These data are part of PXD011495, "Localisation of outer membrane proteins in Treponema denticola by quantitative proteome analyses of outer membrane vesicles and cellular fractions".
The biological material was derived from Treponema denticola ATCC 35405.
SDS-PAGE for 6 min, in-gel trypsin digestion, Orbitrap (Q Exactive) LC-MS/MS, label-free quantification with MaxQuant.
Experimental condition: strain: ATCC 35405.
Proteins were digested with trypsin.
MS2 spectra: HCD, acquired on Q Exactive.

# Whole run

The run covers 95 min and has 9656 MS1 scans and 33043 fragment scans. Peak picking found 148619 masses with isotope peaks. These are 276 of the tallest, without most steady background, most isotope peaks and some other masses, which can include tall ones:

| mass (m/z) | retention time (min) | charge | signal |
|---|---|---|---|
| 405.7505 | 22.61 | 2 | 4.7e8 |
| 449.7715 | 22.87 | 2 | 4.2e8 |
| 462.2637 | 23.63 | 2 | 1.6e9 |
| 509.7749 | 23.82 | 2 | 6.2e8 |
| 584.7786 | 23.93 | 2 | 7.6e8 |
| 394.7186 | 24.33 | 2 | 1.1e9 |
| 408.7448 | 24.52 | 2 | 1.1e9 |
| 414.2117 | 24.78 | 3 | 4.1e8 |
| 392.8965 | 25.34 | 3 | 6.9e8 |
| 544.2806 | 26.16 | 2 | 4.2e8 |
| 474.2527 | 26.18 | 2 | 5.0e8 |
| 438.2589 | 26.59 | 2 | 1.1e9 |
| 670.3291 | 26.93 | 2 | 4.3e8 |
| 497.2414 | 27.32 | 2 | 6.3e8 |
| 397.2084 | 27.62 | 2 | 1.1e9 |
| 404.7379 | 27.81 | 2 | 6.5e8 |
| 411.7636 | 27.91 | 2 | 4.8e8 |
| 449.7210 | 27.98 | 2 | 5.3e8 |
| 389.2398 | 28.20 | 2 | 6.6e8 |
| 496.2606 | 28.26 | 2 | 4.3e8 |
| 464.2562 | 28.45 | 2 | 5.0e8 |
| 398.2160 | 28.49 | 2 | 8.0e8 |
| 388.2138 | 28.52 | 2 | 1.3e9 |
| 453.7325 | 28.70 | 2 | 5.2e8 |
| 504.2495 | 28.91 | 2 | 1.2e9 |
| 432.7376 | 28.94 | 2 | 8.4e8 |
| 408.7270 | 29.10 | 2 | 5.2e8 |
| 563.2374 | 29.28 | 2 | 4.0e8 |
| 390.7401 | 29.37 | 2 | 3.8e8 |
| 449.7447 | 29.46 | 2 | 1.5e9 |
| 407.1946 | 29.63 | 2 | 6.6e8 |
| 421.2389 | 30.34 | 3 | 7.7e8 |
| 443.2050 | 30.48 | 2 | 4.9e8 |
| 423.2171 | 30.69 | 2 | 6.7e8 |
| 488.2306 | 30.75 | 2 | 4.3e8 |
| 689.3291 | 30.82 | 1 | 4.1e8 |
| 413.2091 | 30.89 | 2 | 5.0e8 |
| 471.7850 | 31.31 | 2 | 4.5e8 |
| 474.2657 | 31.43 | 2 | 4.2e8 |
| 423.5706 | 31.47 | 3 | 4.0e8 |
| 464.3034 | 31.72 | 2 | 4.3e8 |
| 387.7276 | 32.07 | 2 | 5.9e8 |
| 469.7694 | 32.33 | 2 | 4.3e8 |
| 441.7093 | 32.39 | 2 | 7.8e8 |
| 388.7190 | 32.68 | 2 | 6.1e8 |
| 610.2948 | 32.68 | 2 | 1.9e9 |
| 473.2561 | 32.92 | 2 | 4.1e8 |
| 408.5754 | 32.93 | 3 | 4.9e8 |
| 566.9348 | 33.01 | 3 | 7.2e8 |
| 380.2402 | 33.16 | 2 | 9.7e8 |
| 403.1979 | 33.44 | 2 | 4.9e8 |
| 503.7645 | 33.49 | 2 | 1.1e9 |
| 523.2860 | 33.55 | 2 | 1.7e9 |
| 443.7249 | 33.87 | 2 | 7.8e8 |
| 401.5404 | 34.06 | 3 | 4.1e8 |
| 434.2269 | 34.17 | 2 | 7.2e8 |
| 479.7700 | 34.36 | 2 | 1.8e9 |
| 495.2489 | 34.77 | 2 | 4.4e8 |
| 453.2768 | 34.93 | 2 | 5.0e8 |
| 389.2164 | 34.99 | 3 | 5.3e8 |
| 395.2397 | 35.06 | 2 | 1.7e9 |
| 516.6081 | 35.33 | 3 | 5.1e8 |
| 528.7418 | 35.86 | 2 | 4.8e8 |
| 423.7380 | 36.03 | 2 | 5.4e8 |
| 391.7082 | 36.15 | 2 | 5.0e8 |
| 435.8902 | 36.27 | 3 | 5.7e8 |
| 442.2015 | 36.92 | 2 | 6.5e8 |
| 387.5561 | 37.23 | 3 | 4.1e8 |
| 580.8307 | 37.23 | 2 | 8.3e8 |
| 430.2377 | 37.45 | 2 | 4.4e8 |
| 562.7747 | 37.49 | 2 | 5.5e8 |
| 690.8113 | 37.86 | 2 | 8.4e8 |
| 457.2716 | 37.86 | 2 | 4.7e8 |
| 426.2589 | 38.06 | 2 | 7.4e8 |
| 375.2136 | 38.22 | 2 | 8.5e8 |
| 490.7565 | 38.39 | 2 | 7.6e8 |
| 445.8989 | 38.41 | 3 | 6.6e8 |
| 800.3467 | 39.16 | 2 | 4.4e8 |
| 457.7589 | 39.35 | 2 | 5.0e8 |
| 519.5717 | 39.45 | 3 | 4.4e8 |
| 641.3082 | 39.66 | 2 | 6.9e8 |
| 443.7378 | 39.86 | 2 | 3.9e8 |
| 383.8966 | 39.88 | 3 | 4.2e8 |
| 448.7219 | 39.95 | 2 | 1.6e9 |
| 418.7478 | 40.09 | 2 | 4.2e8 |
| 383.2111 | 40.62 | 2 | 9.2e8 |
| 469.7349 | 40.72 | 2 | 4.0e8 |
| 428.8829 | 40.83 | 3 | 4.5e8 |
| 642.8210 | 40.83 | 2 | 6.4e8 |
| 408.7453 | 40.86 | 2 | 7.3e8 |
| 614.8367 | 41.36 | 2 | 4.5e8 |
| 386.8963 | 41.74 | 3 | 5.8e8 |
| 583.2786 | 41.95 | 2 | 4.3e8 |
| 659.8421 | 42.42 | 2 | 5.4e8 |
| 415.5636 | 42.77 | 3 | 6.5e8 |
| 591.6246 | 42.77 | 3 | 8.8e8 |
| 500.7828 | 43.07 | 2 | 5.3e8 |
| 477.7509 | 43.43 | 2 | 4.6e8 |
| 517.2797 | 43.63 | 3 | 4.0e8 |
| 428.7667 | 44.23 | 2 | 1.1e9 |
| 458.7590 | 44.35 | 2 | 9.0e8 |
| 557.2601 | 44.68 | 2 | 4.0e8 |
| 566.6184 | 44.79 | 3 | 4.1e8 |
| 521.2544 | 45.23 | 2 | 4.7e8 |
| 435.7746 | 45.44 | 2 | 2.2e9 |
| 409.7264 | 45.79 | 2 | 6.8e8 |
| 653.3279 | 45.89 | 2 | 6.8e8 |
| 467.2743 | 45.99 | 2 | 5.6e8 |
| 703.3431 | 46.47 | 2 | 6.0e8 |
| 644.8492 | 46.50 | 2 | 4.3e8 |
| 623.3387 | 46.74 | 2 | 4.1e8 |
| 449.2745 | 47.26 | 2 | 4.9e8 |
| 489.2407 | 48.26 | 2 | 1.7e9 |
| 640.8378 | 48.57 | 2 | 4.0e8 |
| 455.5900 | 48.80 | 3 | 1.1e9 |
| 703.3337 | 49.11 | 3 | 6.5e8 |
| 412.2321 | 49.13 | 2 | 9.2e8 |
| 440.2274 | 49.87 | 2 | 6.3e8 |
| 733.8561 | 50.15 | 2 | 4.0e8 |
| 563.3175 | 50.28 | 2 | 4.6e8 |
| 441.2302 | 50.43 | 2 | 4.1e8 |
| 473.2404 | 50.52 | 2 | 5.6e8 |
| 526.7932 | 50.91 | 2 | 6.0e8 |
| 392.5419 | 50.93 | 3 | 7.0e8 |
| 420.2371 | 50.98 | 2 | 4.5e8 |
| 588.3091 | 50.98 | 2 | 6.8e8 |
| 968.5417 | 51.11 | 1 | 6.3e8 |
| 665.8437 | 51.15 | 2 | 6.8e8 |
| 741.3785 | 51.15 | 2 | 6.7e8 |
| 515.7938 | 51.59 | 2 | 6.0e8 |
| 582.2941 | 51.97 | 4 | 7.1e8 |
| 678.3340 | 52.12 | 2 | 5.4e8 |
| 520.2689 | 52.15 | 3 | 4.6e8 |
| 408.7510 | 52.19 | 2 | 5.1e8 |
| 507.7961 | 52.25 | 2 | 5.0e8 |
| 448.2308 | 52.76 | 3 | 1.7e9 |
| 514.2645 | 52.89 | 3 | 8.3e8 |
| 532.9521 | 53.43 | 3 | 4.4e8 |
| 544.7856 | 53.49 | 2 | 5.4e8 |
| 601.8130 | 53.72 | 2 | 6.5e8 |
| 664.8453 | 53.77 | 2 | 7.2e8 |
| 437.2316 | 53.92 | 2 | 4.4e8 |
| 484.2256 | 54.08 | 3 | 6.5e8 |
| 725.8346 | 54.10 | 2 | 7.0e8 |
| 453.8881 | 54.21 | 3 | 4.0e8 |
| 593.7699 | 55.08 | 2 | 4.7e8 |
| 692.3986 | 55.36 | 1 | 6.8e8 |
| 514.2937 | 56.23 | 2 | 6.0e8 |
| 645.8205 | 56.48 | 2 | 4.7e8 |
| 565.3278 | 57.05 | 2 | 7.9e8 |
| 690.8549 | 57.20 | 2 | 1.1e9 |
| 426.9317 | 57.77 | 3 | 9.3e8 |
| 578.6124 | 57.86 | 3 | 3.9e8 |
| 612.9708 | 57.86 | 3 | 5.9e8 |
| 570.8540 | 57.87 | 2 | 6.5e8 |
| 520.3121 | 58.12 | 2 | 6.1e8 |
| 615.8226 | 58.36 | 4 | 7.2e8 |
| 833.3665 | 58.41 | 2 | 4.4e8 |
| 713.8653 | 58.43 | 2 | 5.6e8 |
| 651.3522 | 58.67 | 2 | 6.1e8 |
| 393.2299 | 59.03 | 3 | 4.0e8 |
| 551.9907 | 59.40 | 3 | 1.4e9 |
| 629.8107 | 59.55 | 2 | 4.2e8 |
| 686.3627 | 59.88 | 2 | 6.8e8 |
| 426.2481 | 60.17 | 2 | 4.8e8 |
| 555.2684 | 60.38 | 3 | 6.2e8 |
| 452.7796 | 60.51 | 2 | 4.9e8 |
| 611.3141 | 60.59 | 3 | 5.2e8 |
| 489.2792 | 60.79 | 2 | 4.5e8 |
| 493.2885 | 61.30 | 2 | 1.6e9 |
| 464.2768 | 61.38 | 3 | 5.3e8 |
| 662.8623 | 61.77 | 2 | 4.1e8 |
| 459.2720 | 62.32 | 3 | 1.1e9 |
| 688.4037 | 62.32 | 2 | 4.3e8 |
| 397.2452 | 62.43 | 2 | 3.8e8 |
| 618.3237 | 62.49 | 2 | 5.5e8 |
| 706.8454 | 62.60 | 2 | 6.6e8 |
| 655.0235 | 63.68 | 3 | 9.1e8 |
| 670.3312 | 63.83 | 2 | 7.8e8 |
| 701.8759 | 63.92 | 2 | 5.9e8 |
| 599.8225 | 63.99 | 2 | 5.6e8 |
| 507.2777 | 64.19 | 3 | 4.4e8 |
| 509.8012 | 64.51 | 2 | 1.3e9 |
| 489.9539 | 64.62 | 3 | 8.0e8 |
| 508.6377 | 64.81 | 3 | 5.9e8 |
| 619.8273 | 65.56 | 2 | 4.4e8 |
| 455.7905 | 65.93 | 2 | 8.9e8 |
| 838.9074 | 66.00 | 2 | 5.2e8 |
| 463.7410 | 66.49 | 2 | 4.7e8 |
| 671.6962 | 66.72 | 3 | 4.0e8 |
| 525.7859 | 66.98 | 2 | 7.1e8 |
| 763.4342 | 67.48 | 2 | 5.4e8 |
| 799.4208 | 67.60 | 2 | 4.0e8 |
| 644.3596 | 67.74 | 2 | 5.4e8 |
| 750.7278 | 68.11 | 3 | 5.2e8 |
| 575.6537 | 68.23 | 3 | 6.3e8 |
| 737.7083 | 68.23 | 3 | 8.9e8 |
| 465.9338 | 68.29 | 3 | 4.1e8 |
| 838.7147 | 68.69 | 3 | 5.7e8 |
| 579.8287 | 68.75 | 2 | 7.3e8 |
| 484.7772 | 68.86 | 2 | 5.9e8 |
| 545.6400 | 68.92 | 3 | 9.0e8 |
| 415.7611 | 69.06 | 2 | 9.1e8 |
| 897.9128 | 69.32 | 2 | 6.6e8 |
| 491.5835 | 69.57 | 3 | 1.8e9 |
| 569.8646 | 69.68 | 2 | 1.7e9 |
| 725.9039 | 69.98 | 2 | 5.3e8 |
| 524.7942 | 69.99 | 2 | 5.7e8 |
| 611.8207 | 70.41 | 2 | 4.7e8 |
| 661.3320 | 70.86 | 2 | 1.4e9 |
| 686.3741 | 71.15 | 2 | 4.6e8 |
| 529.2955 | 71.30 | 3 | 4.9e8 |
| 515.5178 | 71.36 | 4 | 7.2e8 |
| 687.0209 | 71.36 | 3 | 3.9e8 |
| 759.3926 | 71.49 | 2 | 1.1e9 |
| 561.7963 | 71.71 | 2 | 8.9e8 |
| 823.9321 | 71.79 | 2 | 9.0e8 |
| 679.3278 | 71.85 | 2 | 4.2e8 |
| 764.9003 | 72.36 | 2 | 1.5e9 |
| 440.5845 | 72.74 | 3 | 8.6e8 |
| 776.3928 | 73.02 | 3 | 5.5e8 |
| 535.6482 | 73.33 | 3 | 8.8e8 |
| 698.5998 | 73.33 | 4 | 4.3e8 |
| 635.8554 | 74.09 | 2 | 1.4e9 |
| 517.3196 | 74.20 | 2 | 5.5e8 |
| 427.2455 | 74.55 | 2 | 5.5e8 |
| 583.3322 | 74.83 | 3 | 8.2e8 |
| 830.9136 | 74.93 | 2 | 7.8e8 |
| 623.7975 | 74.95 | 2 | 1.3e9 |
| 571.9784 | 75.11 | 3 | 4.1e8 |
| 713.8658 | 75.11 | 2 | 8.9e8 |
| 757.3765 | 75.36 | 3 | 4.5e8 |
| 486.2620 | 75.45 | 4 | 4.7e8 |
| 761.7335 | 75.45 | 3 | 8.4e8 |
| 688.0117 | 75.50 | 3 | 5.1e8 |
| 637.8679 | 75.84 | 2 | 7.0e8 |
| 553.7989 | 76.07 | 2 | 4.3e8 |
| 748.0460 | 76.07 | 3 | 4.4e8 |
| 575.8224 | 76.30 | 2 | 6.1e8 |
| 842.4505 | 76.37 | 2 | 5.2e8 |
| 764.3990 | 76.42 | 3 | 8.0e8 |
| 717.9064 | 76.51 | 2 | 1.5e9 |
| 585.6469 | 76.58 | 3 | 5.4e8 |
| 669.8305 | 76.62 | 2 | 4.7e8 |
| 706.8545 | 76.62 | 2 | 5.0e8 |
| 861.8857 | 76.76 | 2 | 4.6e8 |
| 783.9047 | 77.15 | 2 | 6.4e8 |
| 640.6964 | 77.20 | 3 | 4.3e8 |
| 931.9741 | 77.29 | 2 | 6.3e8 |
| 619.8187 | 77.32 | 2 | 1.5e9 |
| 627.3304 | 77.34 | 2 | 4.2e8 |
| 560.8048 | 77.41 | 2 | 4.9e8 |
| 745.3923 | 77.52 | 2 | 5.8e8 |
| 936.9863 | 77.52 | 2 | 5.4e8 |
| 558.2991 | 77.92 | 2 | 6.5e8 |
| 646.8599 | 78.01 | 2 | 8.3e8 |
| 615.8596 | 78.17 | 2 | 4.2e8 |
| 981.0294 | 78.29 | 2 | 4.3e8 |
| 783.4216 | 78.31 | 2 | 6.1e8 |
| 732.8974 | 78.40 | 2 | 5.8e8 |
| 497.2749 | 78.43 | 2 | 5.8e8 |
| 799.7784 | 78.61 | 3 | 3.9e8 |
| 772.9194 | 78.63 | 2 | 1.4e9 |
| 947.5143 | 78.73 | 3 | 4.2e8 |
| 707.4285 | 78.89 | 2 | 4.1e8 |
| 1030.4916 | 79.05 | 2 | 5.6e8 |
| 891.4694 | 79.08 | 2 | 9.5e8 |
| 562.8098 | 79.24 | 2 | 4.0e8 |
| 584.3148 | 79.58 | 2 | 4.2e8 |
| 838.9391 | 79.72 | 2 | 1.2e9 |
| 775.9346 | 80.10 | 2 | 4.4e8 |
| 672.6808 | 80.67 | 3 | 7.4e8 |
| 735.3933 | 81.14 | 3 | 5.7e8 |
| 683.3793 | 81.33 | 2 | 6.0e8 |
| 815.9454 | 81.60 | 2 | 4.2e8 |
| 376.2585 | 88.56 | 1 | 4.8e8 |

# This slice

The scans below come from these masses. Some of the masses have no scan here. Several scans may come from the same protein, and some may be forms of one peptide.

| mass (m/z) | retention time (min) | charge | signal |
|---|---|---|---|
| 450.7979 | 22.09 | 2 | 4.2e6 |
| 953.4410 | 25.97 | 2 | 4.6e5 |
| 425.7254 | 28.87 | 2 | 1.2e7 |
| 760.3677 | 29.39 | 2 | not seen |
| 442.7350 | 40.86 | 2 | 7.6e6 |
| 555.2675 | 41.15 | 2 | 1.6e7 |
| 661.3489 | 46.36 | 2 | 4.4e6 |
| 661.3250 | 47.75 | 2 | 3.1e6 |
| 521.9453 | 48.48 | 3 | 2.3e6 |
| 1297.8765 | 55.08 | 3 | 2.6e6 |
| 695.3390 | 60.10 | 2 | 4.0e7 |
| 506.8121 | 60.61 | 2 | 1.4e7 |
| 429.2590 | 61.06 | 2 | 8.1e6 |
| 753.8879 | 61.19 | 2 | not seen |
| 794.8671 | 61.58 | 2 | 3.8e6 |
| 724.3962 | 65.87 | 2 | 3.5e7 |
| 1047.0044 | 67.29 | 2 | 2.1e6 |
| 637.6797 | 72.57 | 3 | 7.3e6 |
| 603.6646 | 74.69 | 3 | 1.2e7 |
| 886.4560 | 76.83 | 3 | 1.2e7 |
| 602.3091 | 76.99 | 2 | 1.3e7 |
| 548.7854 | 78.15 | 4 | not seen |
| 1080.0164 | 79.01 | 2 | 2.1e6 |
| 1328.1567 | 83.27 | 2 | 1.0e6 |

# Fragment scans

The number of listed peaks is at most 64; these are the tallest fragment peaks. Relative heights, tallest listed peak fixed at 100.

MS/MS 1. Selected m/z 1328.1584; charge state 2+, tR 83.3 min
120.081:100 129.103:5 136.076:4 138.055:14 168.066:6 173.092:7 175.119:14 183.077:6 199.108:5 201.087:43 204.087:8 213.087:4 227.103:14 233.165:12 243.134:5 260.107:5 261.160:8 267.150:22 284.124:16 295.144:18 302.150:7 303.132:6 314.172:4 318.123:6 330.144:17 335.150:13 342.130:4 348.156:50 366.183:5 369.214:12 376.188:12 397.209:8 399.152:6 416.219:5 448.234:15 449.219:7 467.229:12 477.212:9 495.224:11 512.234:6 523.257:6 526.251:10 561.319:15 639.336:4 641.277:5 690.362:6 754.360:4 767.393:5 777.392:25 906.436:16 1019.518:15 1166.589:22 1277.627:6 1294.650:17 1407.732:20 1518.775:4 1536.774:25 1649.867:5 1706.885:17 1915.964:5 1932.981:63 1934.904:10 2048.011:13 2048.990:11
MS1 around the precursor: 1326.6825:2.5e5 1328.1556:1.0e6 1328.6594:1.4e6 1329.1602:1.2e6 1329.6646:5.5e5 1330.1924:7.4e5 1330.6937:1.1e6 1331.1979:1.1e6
What each peak is: [(175.119, "y1"), (335.150, "y2"), (448.234, "y3"), (561.319, "y4"), (690.362, "y5"), (777.392, "y6"), (906.436, "y7"), (1019.518, "y8"), (1166.589, "y9"), (1294.650, "y10"), (1407.732, "y11"), (1536.774, "y12"), (1649.867, "y13"), (1706.885, "y14"), (1932.981, "y16"), (2048.011, "y17"), (201.087, "b2"), (348.156, "b3"), (495.224, "b4"), (318.123, "y2-NH3"), (1277.627, "y10-NH3"), (1518.775, "y12-H2O"), (1915.964, "y16-NH3"), (183.077, "b2-H2O"), (330.144, "b3-H2O"), (477.212, "b4-H2O"), (173.092, "a2"), (467.229, "a4"), (199.108, "internal-PE-CO"), (213.087, "internal-DP"), (227.103, "internal-PE"), (233.165, "internal-FI-CO"), (243.134, "internal-IE"), (261.160, "internal-FI"), (267.150, "internal-FF-CO"), (284.124, "internal-PEG"), (295.144, "internal-FF"), (342.130, "internal-DPE"), (366.183, "internal-AFF"), (376.188, "internal-FID"), (397.209, "internal-PEGI"), (399.152, "internal-DPEG"), (523.257, "internal-FFID"), (526.251, "internal-PEGIE"), (639.336, "internal-PEGIEL"), (120.081, "immonium F")]
Best hit: EAFFIDPEGIELQFLESEIIC[Carbamidomethyl]R (high, 99%)
From: TPR domain protein (TDE_2696, Q73J80)

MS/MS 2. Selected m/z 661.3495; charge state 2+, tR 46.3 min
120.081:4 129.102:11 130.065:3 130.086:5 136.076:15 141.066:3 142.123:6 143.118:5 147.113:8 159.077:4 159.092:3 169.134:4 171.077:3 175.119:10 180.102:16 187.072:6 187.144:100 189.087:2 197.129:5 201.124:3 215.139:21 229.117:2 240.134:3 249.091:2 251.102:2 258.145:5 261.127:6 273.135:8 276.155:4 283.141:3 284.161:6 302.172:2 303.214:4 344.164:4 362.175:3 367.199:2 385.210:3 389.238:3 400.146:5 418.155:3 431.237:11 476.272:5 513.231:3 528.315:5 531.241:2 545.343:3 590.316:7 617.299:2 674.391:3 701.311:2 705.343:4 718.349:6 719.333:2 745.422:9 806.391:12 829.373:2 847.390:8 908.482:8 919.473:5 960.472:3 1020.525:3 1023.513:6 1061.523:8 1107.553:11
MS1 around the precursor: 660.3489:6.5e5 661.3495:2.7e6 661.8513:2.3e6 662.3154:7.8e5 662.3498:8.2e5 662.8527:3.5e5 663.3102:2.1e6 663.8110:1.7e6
What each peak is: [(147.113, "y1"), (276.155, "y2"), (389.238, "y3"), (476.272, "y4"), (590.316, "y5"), (705.343, "y6"), (806.391, "y7"), (919.473, "y8"), (1020.525, "y9"), (1107.553, "y10"), (215.139, "b2"), (302.172, "b3"), (129.102, "y1-H2O"), (130.086, "y1-NH3"), (258.145, "y2-H2O"), (197.129, "b2-H2O"), (284.161, "b3-H2O"), (385.210, "b4-H2O"), (187.144, "a2"), (171.077, "internal-ST-H2O"), (189.087, "internal-ST"), (201.124, "internal-IS"), (418.155, "internal-TDNS")]
Best hit: TISTLTDNSIEK (high, 99%)
From: TPM domain-containing protein (TDE_2483, Q73JS7)
Looks chimeric with: IM[Oxidation]TIETADAANR, 2+, precursor 661.32. Ions: y1 175.119, b2 261.127, b3 362.175, y4 431.237, y6 617.299, y7 718.349, y8 847.390, y9 960.472, y10 1061.523

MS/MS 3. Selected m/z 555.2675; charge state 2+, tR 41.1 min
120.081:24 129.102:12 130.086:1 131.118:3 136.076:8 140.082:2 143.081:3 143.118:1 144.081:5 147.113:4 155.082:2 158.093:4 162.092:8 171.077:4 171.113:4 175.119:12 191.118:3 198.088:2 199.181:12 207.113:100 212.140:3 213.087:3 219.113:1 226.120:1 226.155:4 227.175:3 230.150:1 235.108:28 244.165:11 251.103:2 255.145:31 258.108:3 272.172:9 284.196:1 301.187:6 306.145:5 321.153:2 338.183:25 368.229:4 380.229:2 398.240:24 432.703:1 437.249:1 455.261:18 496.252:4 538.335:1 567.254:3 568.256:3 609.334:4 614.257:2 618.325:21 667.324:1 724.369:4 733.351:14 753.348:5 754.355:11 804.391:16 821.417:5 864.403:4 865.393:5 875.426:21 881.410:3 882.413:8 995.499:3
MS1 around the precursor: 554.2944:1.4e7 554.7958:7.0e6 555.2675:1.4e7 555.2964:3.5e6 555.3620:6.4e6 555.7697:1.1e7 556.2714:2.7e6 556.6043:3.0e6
What each peak is: [(147.113, "y1"), (244.165, "y2"), (301.187, "y3"), (398.240, "y4"), (455.261, "y5"), (618.325, "y6"), (733.351, "y7"), (804.391, "y8"), (875.426, "y9"), (235.108, "b2"), (306.145, "b3"), (129.102, "y1-H2O"), (130.086, "y1-NH3"), (226.155, "y2-H2O"), (380.229, "y4-H2O"), (207.113, "a2"), (143.081, "internal-AA"), (155.082, "internal-GP"), (191.118, "internal-FA-CO"), (219.113, "internal-FA"), (258.108, "internal-AAD"), (120.081, "immonium F"), (136.076, "immonium Y")]
Best hit: SFAADYGPGPK (high, 99%)
From: Thiamine ABC transporter, thiamine-binding protein (TDE_0143, Q73RE6)

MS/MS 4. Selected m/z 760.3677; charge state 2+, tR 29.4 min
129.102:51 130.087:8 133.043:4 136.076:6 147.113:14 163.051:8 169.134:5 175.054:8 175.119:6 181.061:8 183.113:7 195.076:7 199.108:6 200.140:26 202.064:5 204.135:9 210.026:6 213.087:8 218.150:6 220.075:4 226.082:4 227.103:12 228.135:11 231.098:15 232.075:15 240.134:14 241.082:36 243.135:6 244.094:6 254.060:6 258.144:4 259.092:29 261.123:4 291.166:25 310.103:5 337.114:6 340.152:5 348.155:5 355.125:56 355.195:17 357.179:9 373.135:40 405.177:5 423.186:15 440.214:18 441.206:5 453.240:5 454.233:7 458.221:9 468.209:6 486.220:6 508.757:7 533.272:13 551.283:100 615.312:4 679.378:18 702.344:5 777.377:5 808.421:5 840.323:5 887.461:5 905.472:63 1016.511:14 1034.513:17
What each peak is: [(147.113, "y1"), (204.135, "y2"), (291.166, "y3"), (454.233, "y4"), (551.283, "y5"), (679.378, "y6"), (808.421, "y7"), (905.472, "y8"), (453.240, "y8++"), (1034.513, "y9"), (259.092, "b2"), (373.135, "b3"), (486.220, "b4"), (129.102, "y1-H2O"), (130.087, "y1-NH3"), (533.272, "y5-H2O"), (887.461, "y8-H2O"), (1016.511, "y9-H2O"), (508.757, "y9-H2O++"), (241.082, "b2-H2O"), (355.125, "b3-H2O"), (468.209, "b4-H2O"), (231.098, "a2"), (458.221, "a4"), (199.108, "internal-EP-CO"), (200.140, "internal-NI-CO"), (226.082, "internal-EN-H2O"), (227.103, "internal-EP"), (228.135, "internal-NI"), (240.134, "internal-EK-H2O"), (243.135, "internal-IE"), (244.094, "internal-EN"), (258.144, "internal-EK"), (261.123, "internal-PY"), (348.155, "internal-PYS"), (355.195, "internal-PEK"), (357.179, "internal-ENI"), (405.177, "internal-PYSG"), (615.312, "internal-PEKPY"), (702.344, "internal-PEKPYS"), (136.076, "immonium Y")]
Best hit: EENIEPEKPYSGK (high, 99%)
From: HicB family protein (TDE_2214, Q73KK4)

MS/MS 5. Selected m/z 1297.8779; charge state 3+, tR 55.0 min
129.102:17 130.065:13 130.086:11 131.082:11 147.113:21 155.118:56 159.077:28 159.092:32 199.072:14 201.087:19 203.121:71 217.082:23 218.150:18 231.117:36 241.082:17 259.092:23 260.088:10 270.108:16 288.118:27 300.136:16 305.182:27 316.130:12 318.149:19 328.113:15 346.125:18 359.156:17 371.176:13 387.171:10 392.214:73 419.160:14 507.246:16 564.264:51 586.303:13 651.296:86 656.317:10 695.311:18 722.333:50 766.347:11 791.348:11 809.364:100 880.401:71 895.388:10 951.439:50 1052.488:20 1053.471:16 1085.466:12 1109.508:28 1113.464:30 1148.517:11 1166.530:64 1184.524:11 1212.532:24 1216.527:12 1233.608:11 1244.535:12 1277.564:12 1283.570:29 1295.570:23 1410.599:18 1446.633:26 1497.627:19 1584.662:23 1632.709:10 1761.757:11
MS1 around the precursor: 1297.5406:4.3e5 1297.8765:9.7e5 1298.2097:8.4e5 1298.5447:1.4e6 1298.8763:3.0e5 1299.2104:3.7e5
What each peak is: [(147.113, "y1"), (218.150, "y2"), (305.182, "y3"), (392.214, "y4"), (507.246, "y5"), (564.264, "y6"), (651.296, "y7"), (722.333, "y8"), (809.364, "y9"), (880.401, "y10"), (951.439, "y11"), (1052.488, "y12"), (1109.508, "y13"), (1166.530, "y14"), (1295.570, "y15"), (1410.599, "y16"), (1497.627, "y17"), (1584.662, "y18"), (231.117, "b2"), (318.149, "b3"), (1113.464, "b12"), (1212.532, "b13"), (1283.570, "b14"), (1446.633, "b15"), (1632.709, "b16"), (1761.757, "b17"), (129.102, "y1-H2O"), (130.086, "y1-NH3"), (791.348, "y9-H2O"), (1148.517, "y14-H2O"), (1277.564, "y15-H2O"), (300.136, "b3-H2O"), (371.176, "b4-H2O"), (203.121, "a2"), (1085.466, "a12"), (131.082, "internal-SA-CO"), (159.077, "internal-SA"), (199.072, "internal-SE-H2O"), (201.087, "internal-AE"), (217.082, "internal-SE"), (241.082, "internal-EE-H2O"), (259.092, "internal-EE"), (260.088, "internal-SDG"), (270.108, "internal-SAE-H2O"), (288.118, "internal-SAE"), (316.130, "internal-WE"), (328.113, "internal-SEE-H2O"), (346.125, "internal-SEE"), (359.156, "internal-SAEA"), (419.160, "internal-MSAE"), (159.092, "immonium W")]
Best hit: VMSAEASDGAGHVAYWEASEEESSDEGGTAASASGDSSAK picked at isotope +1 (high, 99%)
From: Uncharacterized protein (TDE_2130, Q73KT7)

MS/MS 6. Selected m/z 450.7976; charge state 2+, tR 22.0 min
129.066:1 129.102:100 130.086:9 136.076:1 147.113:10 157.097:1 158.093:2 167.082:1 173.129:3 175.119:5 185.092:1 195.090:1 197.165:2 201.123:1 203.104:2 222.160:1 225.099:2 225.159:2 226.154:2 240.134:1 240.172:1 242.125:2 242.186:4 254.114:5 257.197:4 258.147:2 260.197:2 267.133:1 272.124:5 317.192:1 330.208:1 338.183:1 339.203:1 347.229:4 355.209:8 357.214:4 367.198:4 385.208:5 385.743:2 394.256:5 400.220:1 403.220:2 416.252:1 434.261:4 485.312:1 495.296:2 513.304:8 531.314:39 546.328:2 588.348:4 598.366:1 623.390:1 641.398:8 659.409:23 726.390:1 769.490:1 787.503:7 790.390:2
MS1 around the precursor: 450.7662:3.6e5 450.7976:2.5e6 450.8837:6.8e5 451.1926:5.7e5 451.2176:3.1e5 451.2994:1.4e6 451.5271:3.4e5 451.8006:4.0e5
What each peak is: [(147.113, "y1"), (260.197, "y2"), (347.229, "y3"), (434.261, "y4"), (531.314, "y5"), (659.409, "y6"), (330.208, "y6++"), (787.503, "y7"), (394.256, "y7++"), (242.186, "b2"), (641.398, "b6"), (129.102, "y1-H2O"), (130.086, "y1-NH3"), (416.252, "y4-H2O"), (513.304, "y5-H2O"), (769.490, "y7-H2O"), (385.743, "y7-NH3++"), (225.159, "b2-NH3"), (623.390, "b6-H2O"), (157.097, "internal-PS-CO"), (167.082, "internal-PS-H2O"), (173.129, "internal-SL-CO"), (185.092, "internal-PS"), (201.123, "internal-SL"), (226.154, "internal-KP"), (254.114, "internal-PSS-H2O"), (257.197, "internal-KK"), (272.124, "internal-PSS"), (385.208, "internal-PSSL"), (400.220, "internal-KPSS")]
Best hit: IKKPSSLK (high, 99%)
From: Thiamine ABC transporter, thiamine-binding protein (TDE_0143, Q73RE6)

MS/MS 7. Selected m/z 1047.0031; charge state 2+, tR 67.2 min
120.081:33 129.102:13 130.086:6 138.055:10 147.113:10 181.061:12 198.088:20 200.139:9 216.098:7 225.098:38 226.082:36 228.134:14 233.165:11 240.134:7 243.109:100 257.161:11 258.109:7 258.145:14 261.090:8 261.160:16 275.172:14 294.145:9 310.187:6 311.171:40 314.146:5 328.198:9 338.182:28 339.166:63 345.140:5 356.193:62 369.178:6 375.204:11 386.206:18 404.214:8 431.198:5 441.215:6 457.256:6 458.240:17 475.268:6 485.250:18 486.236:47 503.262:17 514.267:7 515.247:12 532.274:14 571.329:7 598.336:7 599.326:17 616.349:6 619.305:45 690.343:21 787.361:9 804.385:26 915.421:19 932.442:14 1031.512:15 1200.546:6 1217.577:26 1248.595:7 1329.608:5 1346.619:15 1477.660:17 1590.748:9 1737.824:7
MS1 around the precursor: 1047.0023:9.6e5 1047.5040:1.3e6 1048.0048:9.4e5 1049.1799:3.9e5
What each peak is: [(147.113, "y1"), (275.172, "y2"), (404.214, "y3"), (532.274, "y4"), (619.305, "y5"), (690.343, "y6"), (804.385, "y7"), (932.442, "y8"), (1031.512, "y9"), (1217.577, "y11"), (1346.619, "y12"), (1477.660, "y13"), (1590.748, "y14"), (1737.824, "y15"), (243.109, "b2"), (356.193, "b3"), (503.262, "b4"), (616.349, "b5"), (129.102, "y1-H2O"), (130.086, "y1-NH3"), (257.161, "y2-H2O"), (258.145, "y2-NH3"), (386.206, "y3-H2O"), (514.267, "y4-H2O"), (515.247, "y4-NH3"), (787.361, "y7-NH3"), (915.421, "y8-NH3"), (1200.546, "y11-NH3"), (225.098, "b2-H2O"), (226.082, "b2-NH3"), (338.182, "b3-H2O"), (339.166, "b3-NH3"), (485.250, "b4-H2O"), (486.236, "b4-NH3"), (598.336, "b5-H2O"), (328.198, "a3"), (475.268, "a4"), (198.088, "internal-SQ-H2O"), (200.139, "internal-NI-CO"), (216.098, "internal-SQ"), (228.134, "internal-NI"), (233.165, "internal-IF-CO"), (258.109, "internal-QE"), (261.090, "internal-ME"), (261.160, "internal-IF"), (314.146, "internal-QNA"), (345.140, "internal-SQE"), (375.204, "internal-NIF"), (431.198, "internal-LMEG"), (120.081, "immonium F")]
Best hit: QNIFLMEGEVQNASQEQK (high, 99%)
From: TPR domain protein (TDE_2696, Q73J80)

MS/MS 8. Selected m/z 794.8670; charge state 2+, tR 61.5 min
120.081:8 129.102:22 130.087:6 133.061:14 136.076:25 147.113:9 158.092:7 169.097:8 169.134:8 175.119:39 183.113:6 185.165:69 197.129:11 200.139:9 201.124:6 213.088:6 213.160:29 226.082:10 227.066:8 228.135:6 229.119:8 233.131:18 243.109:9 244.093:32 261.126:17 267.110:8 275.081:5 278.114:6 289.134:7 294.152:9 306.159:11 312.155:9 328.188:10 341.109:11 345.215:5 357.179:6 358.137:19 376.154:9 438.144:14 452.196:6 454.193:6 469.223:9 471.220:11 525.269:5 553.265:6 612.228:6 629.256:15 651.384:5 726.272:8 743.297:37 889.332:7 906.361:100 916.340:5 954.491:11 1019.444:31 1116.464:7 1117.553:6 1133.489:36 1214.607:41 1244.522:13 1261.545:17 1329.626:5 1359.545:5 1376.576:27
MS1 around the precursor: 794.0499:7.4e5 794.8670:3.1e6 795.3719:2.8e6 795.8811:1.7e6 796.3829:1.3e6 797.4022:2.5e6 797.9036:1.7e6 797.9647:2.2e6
What each peak is: [(175.119, "y1"), (306.159, "y2"), (469.223, "y3"), (629.256, "y4"), (743.297, "y5"), (906.361, "y6"), (1019.444, "y7"), (1133.489, "y8"), (1261.545, "y9"), (1376.576, "y10"), (213.160, "b2"), (328.188, "b3"), (158.092, "y1-NH3"), (289.134, "y2-NH3"), (452.196, "y3-NH3"), (612.228, "y4-NH3"), (726.272, "y5-NH3"), (889.332, "y6-NH3"), (1116.464, "y8-NH3"), (1244.522, "y9-NH3"), (1359.545, "y10-NH3"), (553.265, "b5-NH3"), (185.165, "a2"), (200.139, "internal-NI-CO"), (201.124, "internal-LD-CO"), (228.135, "internal-NI"), (229.119, "internal-LD"), (243.109, "internal-QN"), (244.093, "internal-DQ"), (275.081, "internal-NC[Carbamidomethyl]"), (278.114, "internal-YN"), (357.179, "internal-LDQ"), (358.137, "internal-DQN"), (438.144, "internal-YNC[Carbamidomethyl]"), (471.220, "internal-LDQN"), (136.076, "immonium Y")]
Best hit: VLDQNIYNC[Carbamidomethyl]YMR (high, 99%)
From: TPR domain protein (TDE_2696, Q73J80)

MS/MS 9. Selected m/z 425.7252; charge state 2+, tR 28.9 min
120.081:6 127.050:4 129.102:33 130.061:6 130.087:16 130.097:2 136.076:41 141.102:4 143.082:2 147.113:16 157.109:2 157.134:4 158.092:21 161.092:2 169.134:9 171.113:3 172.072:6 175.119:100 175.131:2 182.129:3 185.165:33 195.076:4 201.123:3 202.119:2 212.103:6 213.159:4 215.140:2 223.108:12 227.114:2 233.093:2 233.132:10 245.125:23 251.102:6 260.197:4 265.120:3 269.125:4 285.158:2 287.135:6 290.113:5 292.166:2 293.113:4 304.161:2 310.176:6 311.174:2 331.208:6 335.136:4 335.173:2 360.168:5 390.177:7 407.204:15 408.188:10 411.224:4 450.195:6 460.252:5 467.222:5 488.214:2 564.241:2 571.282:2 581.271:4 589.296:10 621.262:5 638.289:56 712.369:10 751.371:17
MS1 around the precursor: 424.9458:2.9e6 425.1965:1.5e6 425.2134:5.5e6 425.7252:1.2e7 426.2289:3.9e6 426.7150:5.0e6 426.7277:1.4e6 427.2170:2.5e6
What each peak is: [(175.119, "y1"), (304.161, "y2"), (467.222, "y3"), (581.271, "y4"), (638.289, "y5"), (751.371, "y6"), (213.159, "b2"), (157.109, "y1-H2O"), (158.092, "y1-NH3"), (287.135, "y2-NH3"), (450.195, "y3-NH3"), (564.241, "y4-NH3"), (621.262, "y5-NH3"), (185.165, "a2"), (171.113, "internal-LG"), (172.072, "internal-GN"), (285.158, "internal-LGN"), (293.113, "internal-YE"), (335.136, "internal-GNY"), (136.076, "immonium Y")]
Best hit: VLGNYER (high, 99%)
From: TPR domain protein (TDE_2696, Q73J80)

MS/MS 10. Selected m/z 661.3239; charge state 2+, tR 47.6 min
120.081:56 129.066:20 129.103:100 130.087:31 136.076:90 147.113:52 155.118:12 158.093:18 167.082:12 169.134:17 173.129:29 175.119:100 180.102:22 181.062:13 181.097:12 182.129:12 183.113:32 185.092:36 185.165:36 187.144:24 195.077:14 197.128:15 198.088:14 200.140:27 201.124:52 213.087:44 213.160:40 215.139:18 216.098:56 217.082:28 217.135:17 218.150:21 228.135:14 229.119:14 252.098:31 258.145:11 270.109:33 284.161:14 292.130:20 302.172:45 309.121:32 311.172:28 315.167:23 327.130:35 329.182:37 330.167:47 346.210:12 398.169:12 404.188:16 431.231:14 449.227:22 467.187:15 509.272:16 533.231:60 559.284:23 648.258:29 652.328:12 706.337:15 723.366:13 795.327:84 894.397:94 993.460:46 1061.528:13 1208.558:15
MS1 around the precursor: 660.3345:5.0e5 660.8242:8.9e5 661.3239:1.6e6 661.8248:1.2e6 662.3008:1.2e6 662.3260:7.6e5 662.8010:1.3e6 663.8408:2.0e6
What each peak is: [(175.119, "y1"), (404.188, "y3"), (533.231, "y4"), (648.258, "y5"), (795.327, "y6"), (398.169, "y6++"), (894.397, "y7"), (993.460, "y8"), (1208.558, "y10"), (201.124, "b2"), (329.182, "b3"), (158.093, "y1-NH3"), (183.113, "b2-H2O"), (311.172, "b3-H2O"), (173.129, "a2"), (315.167, "internal-SQV"), (346.210, "internal-VVF"), (120.081, "immonium F")]
Best hit: ISQVVFDENDR (high, 99%)
From: Transcription antitermination protein, NusG family (TDE_0713, Q73PT3)

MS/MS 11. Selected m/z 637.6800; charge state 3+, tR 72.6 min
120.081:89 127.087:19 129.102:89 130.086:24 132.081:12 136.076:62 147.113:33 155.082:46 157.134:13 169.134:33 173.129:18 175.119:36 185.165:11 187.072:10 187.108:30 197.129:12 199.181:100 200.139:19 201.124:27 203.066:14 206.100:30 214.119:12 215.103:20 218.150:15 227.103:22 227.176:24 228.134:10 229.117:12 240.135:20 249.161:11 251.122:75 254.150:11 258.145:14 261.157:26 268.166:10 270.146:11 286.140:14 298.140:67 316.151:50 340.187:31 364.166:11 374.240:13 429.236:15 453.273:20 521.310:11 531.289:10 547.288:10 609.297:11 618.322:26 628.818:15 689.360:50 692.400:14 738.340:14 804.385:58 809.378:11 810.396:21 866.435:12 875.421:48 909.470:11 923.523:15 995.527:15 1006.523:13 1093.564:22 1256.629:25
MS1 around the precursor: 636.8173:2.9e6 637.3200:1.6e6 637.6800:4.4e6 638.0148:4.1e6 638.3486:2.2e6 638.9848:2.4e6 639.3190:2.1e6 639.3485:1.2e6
What each peak is: [(147.113, "y1"), (218.150, "y2"), (609.297, "y5"), (738.340, "y6"), (866.435, "y7"), (1093.564, "y10"), (547.288, "y10++"), (1256.629, "y11"), (628.818, "y11++"), (227.176, "b2"), (429.236, "b4"), (129.102, "y1-H2O"), (130.086, "y1-NH3"), (200.139, "y2-H2O"), (201.124, "y2-NH3"), (199.181, "a2"), (228.134, "internal-GGL"), (298.140, "internal-LDS-H2O"), (316.151, "internal-LDS"), (136.076, "immonium Y")]
Best hit: LLDSLIYGGLKENNYAK (high, 99%)
From: TPM domain-containing protein (TDE_2483, Q73JS7)

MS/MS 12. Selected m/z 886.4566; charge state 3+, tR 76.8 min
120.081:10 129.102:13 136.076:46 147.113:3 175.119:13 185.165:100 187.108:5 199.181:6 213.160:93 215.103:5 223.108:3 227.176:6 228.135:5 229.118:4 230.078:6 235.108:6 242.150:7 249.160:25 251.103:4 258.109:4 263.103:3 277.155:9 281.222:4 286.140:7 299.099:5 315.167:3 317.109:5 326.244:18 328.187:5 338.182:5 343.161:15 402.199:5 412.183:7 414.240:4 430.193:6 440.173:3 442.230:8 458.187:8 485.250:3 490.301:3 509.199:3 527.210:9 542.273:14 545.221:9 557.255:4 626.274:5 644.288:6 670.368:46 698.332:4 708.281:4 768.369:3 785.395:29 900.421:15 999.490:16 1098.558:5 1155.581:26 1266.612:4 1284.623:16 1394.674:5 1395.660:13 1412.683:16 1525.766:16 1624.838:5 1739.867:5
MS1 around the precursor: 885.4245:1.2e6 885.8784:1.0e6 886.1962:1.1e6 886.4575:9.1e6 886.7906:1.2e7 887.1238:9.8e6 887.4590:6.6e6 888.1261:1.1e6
What each peak is: [(175.119, "y1"), (338.182, "y2"), (485.250, "y3"), (542.273, "y4"), (670.368, "y5"), (785.395, "y6"), (900.421, "y7"), (999.490, "y8"), (1098.558, "y9"), (1155.581, "y10"), (1284.623, "y11"), (1412.683, "y12"), (1525.766, "y13"), (1624.838, "y14"), (1739.867, "y15"), (213.160, "b2"), (326.244, "b3"), (768.369, "y6-NH3"), (1266.612, "y11-H2O"), (1394.674, "y12-H2O"), (1395.660, "y12-NH3"), (698.332, "y12-NH3++"), (185.165, "a2"), (187.108, "internal-DV-CO"), (199.181, "internal-IL-CO"), (215.103, "internal-DV"), (223.108, "internal-YS-CO"), (227.176, "internal-IL"), (228.135, "internal-GGL"), (229.118, "internal-LD"), (230.078, "internal-DGG"), (242.150, "internal-IQ"), (249.160, "internal-LY-CO"), (251.103, "internal-YS"), (258.109, "internal-QE"), (277.155, "internal-LY"), (286.140, "internal-GLD"), (317.109, "internal-SDGG"), (328.187, "internal-LDV"), (343.161, "internal-DGGL"), (120.081, "immonium F"), (136.076, "immonium Y")]
Best hit: VILYSDGGLDVIQEGVVDDKGFYR (high, 99%)
From: Uncharacterized protein (TDE_2130, Q73KT7)

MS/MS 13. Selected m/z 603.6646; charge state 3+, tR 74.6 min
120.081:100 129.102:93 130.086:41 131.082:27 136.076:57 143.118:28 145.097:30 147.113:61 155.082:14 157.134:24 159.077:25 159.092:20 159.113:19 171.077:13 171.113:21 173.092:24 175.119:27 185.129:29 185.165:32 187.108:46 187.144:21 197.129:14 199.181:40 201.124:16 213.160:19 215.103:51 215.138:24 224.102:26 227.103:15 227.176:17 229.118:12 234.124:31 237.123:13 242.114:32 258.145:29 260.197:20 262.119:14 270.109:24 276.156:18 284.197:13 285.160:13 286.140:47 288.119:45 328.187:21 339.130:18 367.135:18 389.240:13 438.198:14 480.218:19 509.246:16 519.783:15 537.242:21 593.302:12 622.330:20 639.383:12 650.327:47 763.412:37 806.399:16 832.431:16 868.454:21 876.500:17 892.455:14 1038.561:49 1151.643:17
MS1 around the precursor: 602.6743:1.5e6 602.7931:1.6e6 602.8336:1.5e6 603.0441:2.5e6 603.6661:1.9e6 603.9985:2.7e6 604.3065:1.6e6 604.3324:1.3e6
What each peak is: [(147.113, "y1"), (276.156, "y2"), (389.240, "y3"), (639.383, "y5"), (868.454, "y7"), (1038.561, "y9"), (519.783, "y9++"), (1151.643, "y10"), (159.077, "b2"), (129.102, "y1-H2O"), (130.086, "y1-NH3"), (258.145, "y2-H2O"), (242.114, "b3-H2O"), (131.082, "a2"), (270.109, "internal-TAD-H2O"), (284.197, "internal-LIG"), (286.140, "internal-ADV"), (288.119, "internal-TAD"), (328.187, "internal-DVL"), (367.135, "internal-DNH"), (480.218, "internal-IDNH")]
Best hit: ASTADVLIGIDNHLIEK (high, 99%)
From: Thiamine ABC transporter, thiamine-binding protein (TDE_0143, Q73RE6)

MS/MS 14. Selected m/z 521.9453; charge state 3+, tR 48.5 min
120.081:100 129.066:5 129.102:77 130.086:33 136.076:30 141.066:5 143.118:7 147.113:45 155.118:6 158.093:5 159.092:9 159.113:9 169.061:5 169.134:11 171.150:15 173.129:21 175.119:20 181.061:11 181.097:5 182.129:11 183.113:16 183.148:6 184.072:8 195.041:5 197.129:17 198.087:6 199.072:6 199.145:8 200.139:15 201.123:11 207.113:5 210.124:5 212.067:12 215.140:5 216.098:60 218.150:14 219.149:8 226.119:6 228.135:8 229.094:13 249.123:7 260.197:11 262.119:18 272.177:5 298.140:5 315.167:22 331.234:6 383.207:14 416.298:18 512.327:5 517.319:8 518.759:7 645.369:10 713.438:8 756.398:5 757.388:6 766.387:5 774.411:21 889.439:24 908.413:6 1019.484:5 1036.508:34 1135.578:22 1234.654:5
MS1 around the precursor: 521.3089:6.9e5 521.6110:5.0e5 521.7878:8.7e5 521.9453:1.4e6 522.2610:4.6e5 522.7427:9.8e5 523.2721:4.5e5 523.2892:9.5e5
What each peak is: [(147.113, "y1"), (260.197, "y2"), (416.298, "y3"), (645.369, "y5"), (774.411, "y6"), (889.439, "y7"), (1036.508, "y8"), (518.759, "y8++"), (1135.578, "y9"), (1234.654, "y10"), (201.123, "b2"), (129.102, "y1-H2O"), (130.086, "y1-NH3"), (200.139, "y3-NH3++"), (756.398, "y6-H2O"), (757.388, "y6-NH3"), (1019.484, "y8-NH3"), (183.113, "b2-H2O"), (173.129, "a2"), (171.150, "internal-VV-CO"), (198.087, "internal-SQ-H2O"), (199.145, "internal-VV"), (216.098, "internal-SQ"), (228.135, "internal-QV"), (315.167, "internal-SQV"), (120.081, "immonium F")]
Best hit: ISQVVFDENDRIK picked at isotope +1 (high, 99%)
From: Transcription antitermination protein, NusG family (TDE_0713, Q73PT3)

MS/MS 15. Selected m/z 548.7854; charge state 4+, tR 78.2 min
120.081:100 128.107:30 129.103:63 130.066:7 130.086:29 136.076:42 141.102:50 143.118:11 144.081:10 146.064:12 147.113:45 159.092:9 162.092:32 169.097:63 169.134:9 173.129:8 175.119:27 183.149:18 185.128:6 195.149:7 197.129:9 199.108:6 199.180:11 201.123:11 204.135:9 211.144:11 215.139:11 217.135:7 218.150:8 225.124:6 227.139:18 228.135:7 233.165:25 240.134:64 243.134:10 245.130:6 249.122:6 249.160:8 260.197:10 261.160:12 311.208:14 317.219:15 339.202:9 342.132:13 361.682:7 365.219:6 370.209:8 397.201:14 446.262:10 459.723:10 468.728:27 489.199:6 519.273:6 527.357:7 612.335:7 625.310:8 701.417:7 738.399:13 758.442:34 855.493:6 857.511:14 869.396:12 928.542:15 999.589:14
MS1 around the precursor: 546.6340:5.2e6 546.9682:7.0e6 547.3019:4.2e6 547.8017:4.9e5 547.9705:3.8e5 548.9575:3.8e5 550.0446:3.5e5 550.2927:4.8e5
What each peak is: [(147.113, "y1"), (218.150, "y2"), (869.396, "y7"), (397.201, "b3"), (199.108, "b3++"), (625.310, "b5"), (738.399, "b6"), (129.103, "y1-H2O"), (130.086, "y1-NH3"), (201.123, "y2-NH3"), (342.132, "internal-PED"), (489.199, "internal-PEDF"), (120.081, "immonium F"), (136.076, "immonium Y")]
Best hit: KMHDIILMDIIPEDFYAK (fairly high, 90%)
From: Acetyltransferase, GNAT family (TDE_2161, Q73KQ6)

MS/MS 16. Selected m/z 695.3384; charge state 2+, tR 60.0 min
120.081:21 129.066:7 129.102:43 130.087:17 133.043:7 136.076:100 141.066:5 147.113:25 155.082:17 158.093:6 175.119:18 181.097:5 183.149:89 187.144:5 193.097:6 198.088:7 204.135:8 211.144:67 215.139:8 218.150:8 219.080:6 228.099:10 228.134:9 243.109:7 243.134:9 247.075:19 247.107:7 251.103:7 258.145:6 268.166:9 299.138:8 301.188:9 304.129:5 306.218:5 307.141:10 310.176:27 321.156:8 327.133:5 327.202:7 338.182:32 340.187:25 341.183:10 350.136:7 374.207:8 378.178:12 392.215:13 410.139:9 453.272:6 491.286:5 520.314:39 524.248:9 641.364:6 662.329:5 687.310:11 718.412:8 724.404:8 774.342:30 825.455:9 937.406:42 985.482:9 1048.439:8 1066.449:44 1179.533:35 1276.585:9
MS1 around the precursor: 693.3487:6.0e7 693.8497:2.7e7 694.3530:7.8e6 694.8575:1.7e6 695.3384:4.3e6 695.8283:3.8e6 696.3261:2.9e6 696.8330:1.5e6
What each peak is: [(147.113, "y1"), (204.135, "y2"), (392.215, "y4"), (491.286, "y5"), (310.176, "y6++"), (718.412, "y7"), (247.075, "b2"), (410.139, "b3"), (129.102, "y1-H2O"), (130.087, "y1-NH3"), (374.207, "y4-H2O"), (219.080, "a2"), (327.202, "internal-VVQ"), (136.076, "immonium Y")]
Best hit: MDYYVVQVSTGK (high, 99%)
From: Transcription antitermination protein, NusG family (TDE_0713, Q73PT3)

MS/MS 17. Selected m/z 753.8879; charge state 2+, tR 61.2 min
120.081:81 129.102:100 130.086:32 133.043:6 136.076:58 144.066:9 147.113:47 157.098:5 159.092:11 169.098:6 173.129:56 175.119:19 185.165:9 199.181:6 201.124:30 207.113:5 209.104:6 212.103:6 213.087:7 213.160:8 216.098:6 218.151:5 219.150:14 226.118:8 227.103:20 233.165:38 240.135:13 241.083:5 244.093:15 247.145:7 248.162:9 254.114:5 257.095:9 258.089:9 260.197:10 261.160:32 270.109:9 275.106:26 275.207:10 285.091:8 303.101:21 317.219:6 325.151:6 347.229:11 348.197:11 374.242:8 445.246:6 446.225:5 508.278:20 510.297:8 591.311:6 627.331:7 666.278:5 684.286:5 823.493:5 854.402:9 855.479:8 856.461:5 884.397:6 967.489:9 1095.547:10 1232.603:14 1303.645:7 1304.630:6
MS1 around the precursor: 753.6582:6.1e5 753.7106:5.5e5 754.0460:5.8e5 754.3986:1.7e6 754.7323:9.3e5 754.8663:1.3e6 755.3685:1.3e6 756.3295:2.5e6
What each peak is: [(147.113, "y1"), (260.197, "y2"), (347.229, "y3"), (510.297, "y4"), (823.493, "y7"), (684.286, "b6"), (884.397, "b8"), (129.102, "y1-H2O"), (130.086, "y1-NH3"), (666.278, "b6-H2O"), (270.109, "a3"), (136.076, "immonium Y")]
Best hit: [Gln->pyro-Glu]-QGEEKESIIYSLK (fairly high, 85%)
From: TPR domain protein (TDE_2696, Q73J80)

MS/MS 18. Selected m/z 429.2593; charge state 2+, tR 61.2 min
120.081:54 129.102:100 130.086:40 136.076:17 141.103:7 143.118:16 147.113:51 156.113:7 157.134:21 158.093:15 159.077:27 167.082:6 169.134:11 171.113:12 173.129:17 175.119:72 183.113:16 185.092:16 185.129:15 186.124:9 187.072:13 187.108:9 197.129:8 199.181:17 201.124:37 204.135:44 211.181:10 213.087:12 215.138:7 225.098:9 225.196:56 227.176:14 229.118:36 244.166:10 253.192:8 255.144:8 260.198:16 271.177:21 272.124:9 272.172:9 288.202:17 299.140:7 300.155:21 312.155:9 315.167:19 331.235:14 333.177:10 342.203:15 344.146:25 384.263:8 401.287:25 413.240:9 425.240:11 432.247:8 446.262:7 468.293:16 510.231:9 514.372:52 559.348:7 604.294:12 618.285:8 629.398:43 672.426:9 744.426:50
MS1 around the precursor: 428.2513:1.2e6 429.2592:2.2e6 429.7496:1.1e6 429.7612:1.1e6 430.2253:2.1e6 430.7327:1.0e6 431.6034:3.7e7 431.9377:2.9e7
What each peak is: [(175.119, "y1"), (288.202, "y2"), (401.287, "y3"), (514.372, "y4"), (629.398, "y5"), (744.426, "y6"), (229.118, "b2"), (344.146, "b3"), (158.093, "y1-NH3"), (271.177, "y2-NH3"), (384.263, "y3-NH3"), (201.124, "a2"), (342.203, "internal-DLL")]
Best hit: IDDLLLR (high, 99%)
From: TPR domain protein (TDE_2696, Q73J80)

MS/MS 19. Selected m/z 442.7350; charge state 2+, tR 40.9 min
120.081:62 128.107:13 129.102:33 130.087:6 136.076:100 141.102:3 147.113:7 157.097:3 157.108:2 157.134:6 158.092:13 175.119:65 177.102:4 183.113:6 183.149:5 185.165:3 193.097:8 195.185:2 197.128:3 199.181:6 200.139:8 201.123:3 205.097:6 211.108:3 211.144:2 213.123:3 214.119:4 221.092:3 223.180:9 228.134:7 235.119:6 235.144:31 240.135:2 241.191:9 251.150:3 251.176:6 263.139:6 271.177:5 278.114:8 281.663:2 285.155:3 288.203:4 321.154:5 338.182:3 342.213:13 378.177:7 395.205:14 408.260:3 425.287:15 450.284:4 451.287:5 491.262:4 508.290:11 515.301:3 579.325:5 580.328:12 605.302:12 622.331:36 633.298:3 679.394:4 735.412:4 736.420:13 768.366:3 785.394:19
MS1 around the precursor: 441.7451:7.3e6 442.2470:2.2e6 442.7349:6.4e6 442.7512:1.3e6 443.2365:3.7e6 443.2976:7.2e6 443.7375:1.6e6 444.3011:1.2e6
What each peak is: [(175.119, "y1"), (338.182, "y2"), (395.205, "y3"), (508.290, "y4"), (622.331, "y5"), (785.394, "y6"), (263.139, "b2"), (157.108, "y1-H2O"), (158.092, "y1-NH3"), (321.154, "y2-NH3"), (378.177, "y3-NH3"), (491.262, "y4-NH3"), (605.302, "y5-NH3"), (768.366, "y6-NH3"), (235.144, "a2"), (193.097, "internal-GY-CO"), (200.139, "internal-NL-CO"), (221.092, "internal-GY"), (228.134, "internal-NL"), (278.114, "internal-YN"), (285.155, "internal-NLG"), (136.076, "immonium Y")]
Best hit: VYNLGYR (high, 99%)
From: TPR domain protein (TDE_2696, Q73J80)

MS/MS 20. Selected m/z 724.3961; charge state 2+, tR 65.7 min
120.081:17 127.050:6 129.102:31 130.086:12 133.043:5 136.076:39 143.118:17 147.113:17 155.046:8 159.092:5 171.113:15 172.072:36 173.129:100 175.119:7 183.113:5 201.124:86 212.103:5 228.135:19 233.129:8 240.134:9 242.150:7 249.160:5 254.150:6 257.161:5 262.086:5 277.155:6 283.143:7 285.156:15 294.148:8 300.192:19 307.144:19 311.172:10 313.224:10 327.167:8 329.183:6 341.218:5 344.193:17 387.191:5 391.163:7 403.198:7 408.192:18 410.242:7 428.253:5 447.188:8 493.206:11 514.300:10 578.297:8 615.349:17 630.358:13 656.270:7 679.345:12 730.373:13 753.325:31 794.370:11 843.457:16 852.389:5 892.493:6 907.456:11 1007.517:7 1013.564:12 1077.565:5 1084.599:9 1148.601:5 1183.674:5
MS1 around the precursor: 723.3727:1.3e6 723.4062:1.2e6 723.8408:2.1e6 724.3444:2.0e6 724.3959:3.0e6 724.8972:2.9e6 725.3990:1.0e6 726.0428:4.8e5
What each peak is: nothing assigned
Best hit: no reliable match

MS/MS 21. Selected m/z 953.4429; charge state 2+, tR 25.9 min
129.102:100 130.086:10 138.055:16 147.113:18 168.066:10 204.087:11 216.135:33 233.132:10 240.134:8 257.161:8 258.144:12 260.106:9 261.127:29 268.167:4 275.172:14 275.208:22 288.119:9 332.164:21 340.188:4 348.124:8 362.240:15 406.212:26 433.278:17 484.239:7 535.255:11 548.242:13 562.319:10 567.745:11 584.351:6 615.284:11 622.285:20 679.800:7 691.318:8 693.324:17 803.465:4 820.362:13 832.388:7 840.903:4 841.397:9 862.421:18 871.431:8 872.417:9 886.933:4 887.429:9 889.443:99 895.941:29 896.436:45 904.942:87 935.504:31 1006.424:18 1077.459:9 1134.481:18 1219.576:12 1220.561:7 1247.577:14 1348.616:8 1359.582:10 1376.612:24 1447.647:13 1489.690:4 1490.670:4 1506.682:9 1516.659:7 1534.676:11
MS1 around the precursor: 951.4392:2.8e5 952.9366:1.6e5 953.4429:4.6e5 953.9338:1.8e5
What each peak is: nothing assigned
Best hit: no reliable match

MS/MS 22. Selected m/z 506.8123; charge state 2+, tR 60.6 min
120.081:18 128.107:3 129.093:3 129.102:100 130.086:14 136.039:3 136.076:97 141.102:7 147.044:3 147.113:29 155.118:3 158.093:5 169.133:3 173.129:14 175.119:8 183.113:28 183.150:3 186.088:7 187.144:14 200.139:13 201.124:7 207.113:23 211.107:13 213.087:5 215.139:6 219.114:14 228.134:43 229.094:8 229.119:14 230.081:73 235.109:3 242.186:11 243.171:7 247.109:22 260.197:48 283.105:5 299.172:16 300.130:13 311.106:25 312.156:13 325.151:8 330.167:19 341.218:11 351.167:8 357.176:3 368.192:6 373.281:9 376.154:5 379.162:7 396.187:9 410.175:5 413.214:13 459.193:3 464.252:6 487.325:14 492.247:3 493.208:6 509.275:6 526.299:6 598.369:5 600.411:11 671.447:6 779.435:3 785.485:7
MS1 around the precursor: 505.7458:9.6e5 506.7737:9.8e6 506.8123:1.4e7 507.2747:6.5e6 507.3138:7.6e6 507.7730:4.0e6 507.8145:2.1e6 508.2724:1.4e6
What each peak is: [(147.113, "y1"), (260.197, "y2"), (373.281, "y3"), (487.325, "y4"), (600.411, "y5"), (671.447, "y6"), (785.485, "y7"), (228.134, "b2"), (413.214, "b4"), (526.299, "b5"), (129.102, "y1-H2O"), (130.086, "y1-NH3"), (242.186, "y2-H2O"), (243.171, "y2-NH3"), (211.107, "b2-NH3"), (325.151, "b3-NH3"), (396.187, "b4-NH3"), (509.275, "b5-NH3"), (200.139, "a2"), (299.172, "internal-NAL"), (300.130, "internal-NNA"), (341.218, "internal-LNI")]
Best hit: LNNALNILK (high, 99%)
From: TPR domain protein (TDE_2696, Q73J80)

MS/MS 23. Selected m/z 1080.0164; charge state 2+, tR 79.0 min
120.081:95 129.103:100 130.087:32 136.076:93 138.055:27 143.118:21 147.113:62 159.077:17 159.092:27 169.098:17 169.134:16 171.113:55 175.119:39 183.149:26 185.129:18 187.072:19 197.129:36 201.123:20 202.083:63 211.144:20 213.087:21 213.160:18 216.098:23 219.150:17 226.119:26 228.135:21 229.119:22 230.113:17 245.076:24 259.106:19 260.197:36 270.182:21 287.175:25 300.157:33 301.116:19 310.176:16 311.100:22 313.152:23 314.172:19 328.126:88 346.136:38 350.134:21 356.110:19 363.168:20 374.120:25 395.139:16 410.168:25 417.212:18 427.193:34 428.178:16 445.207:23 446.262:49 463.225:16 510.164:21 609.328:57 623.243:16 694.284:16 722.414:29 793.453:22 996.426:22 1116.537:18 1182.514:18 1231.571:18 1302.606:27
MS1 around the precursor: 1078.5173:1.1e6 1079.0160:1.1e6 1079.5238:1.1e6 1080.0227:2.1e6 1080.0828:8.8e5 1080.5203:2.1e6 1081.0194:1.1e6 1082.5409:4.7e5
What each peak is: [(147.113, "y1"), (260.197, "y2"), (446.262, "y4"), (609.328, "y5"), (722.414, "y6"), (793.453, "y7"), (1116.537, "y9"), (1231.571, "y10"), (1302.606, "y11"), (202.083, "b2"), (259.106, "b3"), (346.136, "b4"), (445.207, "b5"), (129.103, "y1-H2O"), (130.087, "y1-NH3"), (328.126, "b4-H2O"), (427.193, "b5-H2O"), (428.178, "b5-NH3"), (417.212, "a5"), (300.157, "internal-LAD"), (350.134, "internal-YGE"), (395.139, "internal-C[Carbamidomethyl]YA"), (510.164, "internal-ADC[Carbamidomethyl]Y"), (136.076, "immonium Y")]
Best hit: NSGSVLADLADC[Carbamidomethyl]YALYGEIK (high, 99%)
From: TPR domain protein (TDE_2696, Q73J80)

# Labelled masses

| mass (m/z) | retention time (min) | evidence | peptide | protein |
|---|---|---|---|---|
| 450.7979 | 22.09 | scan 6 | IKKPSSLK | Thiamine ABC transporter, thiamine-binding protein (Q73RE6) |
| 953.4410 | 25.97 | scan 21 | no label | - |
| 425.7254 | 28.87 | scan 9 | VLGNYER | TPR domain protein (Q73J80) |
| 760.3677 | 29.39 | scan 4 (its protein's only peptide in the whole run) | EENIEPEKPYSGK | HicB family protein (Q73KK4) (rests on one peptide) |
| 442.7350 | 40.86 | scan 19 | VYNLGYR | TPR domain protein (Q73J80) |
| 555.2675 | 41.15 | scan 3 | SFAADYGPGPK | Thiamine ABC transporter, thiamine-binding protein (Q73RE6) |
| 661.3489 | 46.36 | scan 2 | TISTLTDNSIEK | TPM domain-containing protein (Q73JS7) |
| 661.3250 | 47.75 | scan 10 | ISQVVFDENDR | Transcription antitermination protein, NusG family (Q73PT3) |
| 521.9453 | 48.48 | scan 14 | ISQVVFDENDRIK picked at isotope +1 | Transcription antitermination protein, NusG family (Q73PT3) |
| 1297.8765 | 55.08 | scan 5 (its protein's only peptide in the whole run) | VMSAEASDGAGHVAYWEASEEESSDEGGTAASASGDSSAK picked at isotope +1 | Uncharacterized protein (Q73KT7) (rests on one peptide) |
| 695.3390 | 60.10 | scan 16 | MDYYVVQVSTGK | Transcription antitermination protein, NusG family (Q73PT3) |
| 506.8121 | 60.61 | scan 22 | LNNALNILK | TPR domain protein (Q73J80) |
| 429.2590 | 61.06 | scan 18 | IDDLLLR | TPR domain protein (Q73J80) |
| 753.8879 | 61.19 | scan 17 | [Gln->pyro-Glu]-QGEEKESIIYSLK | TPR domain protein (Q73J80) |
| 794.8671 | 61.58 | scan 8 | VLDQNIYNC[Carbamidomethyl]YMR | TPR domain protein (Q73J80) |
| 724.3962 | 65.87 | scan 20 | no label | - |
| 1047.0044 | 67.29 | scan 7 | QNIFLMEGEVQNASQEQK | TPR domain protein (Q73J80) |
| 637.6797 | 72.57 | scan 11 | LLDSLIYGGLKENNYAK | TPM domain-containing protein (Q73JS7) |
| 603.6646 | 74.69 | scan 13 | ASTADVLIGIDNHLIEK | Thiamine ABC transporter, thiamine-binding protein (Q73RE6) |
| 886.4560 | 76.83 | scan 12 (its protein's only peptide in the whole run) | VILYSDGGLDVIQEGVVDDKGFYR | Uncharacterized protein (Q73KT7) (rests on one peptide) |
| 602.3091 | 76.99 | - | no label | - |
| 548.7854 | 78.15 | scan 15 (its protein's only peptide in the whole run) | KMHDIILMDIIPEDFYAK | Acetyltransferase, GNAT family (Q73KQ6) (rests on one peptide) |
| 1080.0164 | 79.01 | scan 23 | NSGSVLADLADC[Carbamidomethyl]YALYGEIK | TPR domain protein (Q73J80) |
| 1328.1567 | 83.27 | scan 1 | EAFFIDPEGIELQFLESEIIC[Carbamidomethyl]R | TPR domain protein (Q73J80) |

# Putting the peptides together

- Scans 1, 7, 8, 9, 17, 18, 19, 22 and 23: 9 peptides of TPR domain protein (TDE_2696, Q73J80). These scans cover residues 10-18, 86-98, 134-140, 154-173, 181-202, 207-213, 247-264, 292-298 and 301-312 of its 312 residues.
- Scans 2 and 11: 2 peptides of TPM domain-containing protein (TDE_2483, Q73JS7). These scans cover residues 119-147 of its 259 residues.
- Scans 3, 6 and 13: 3 peptides of Thiamine ABC transporter, thiamine-binding protein (TDE_0143, Q73RE6). These scans cover residues 41-51, 83-99 and 147-154 of its 336 residues.
- Scans 5 and 12: 2 peptides of Uncharacterized protein (TDE_2130, Q73KT7). These scans cover residues 48-71 and 78-117 of its 161 residues.
- Scans 10, 14 and 16: 3 peptides of Transcription antitermination protein, NusG family (TDE_0713, Q73PT3). These scans cover residues 1-12 and 114-126 of its 175 residues.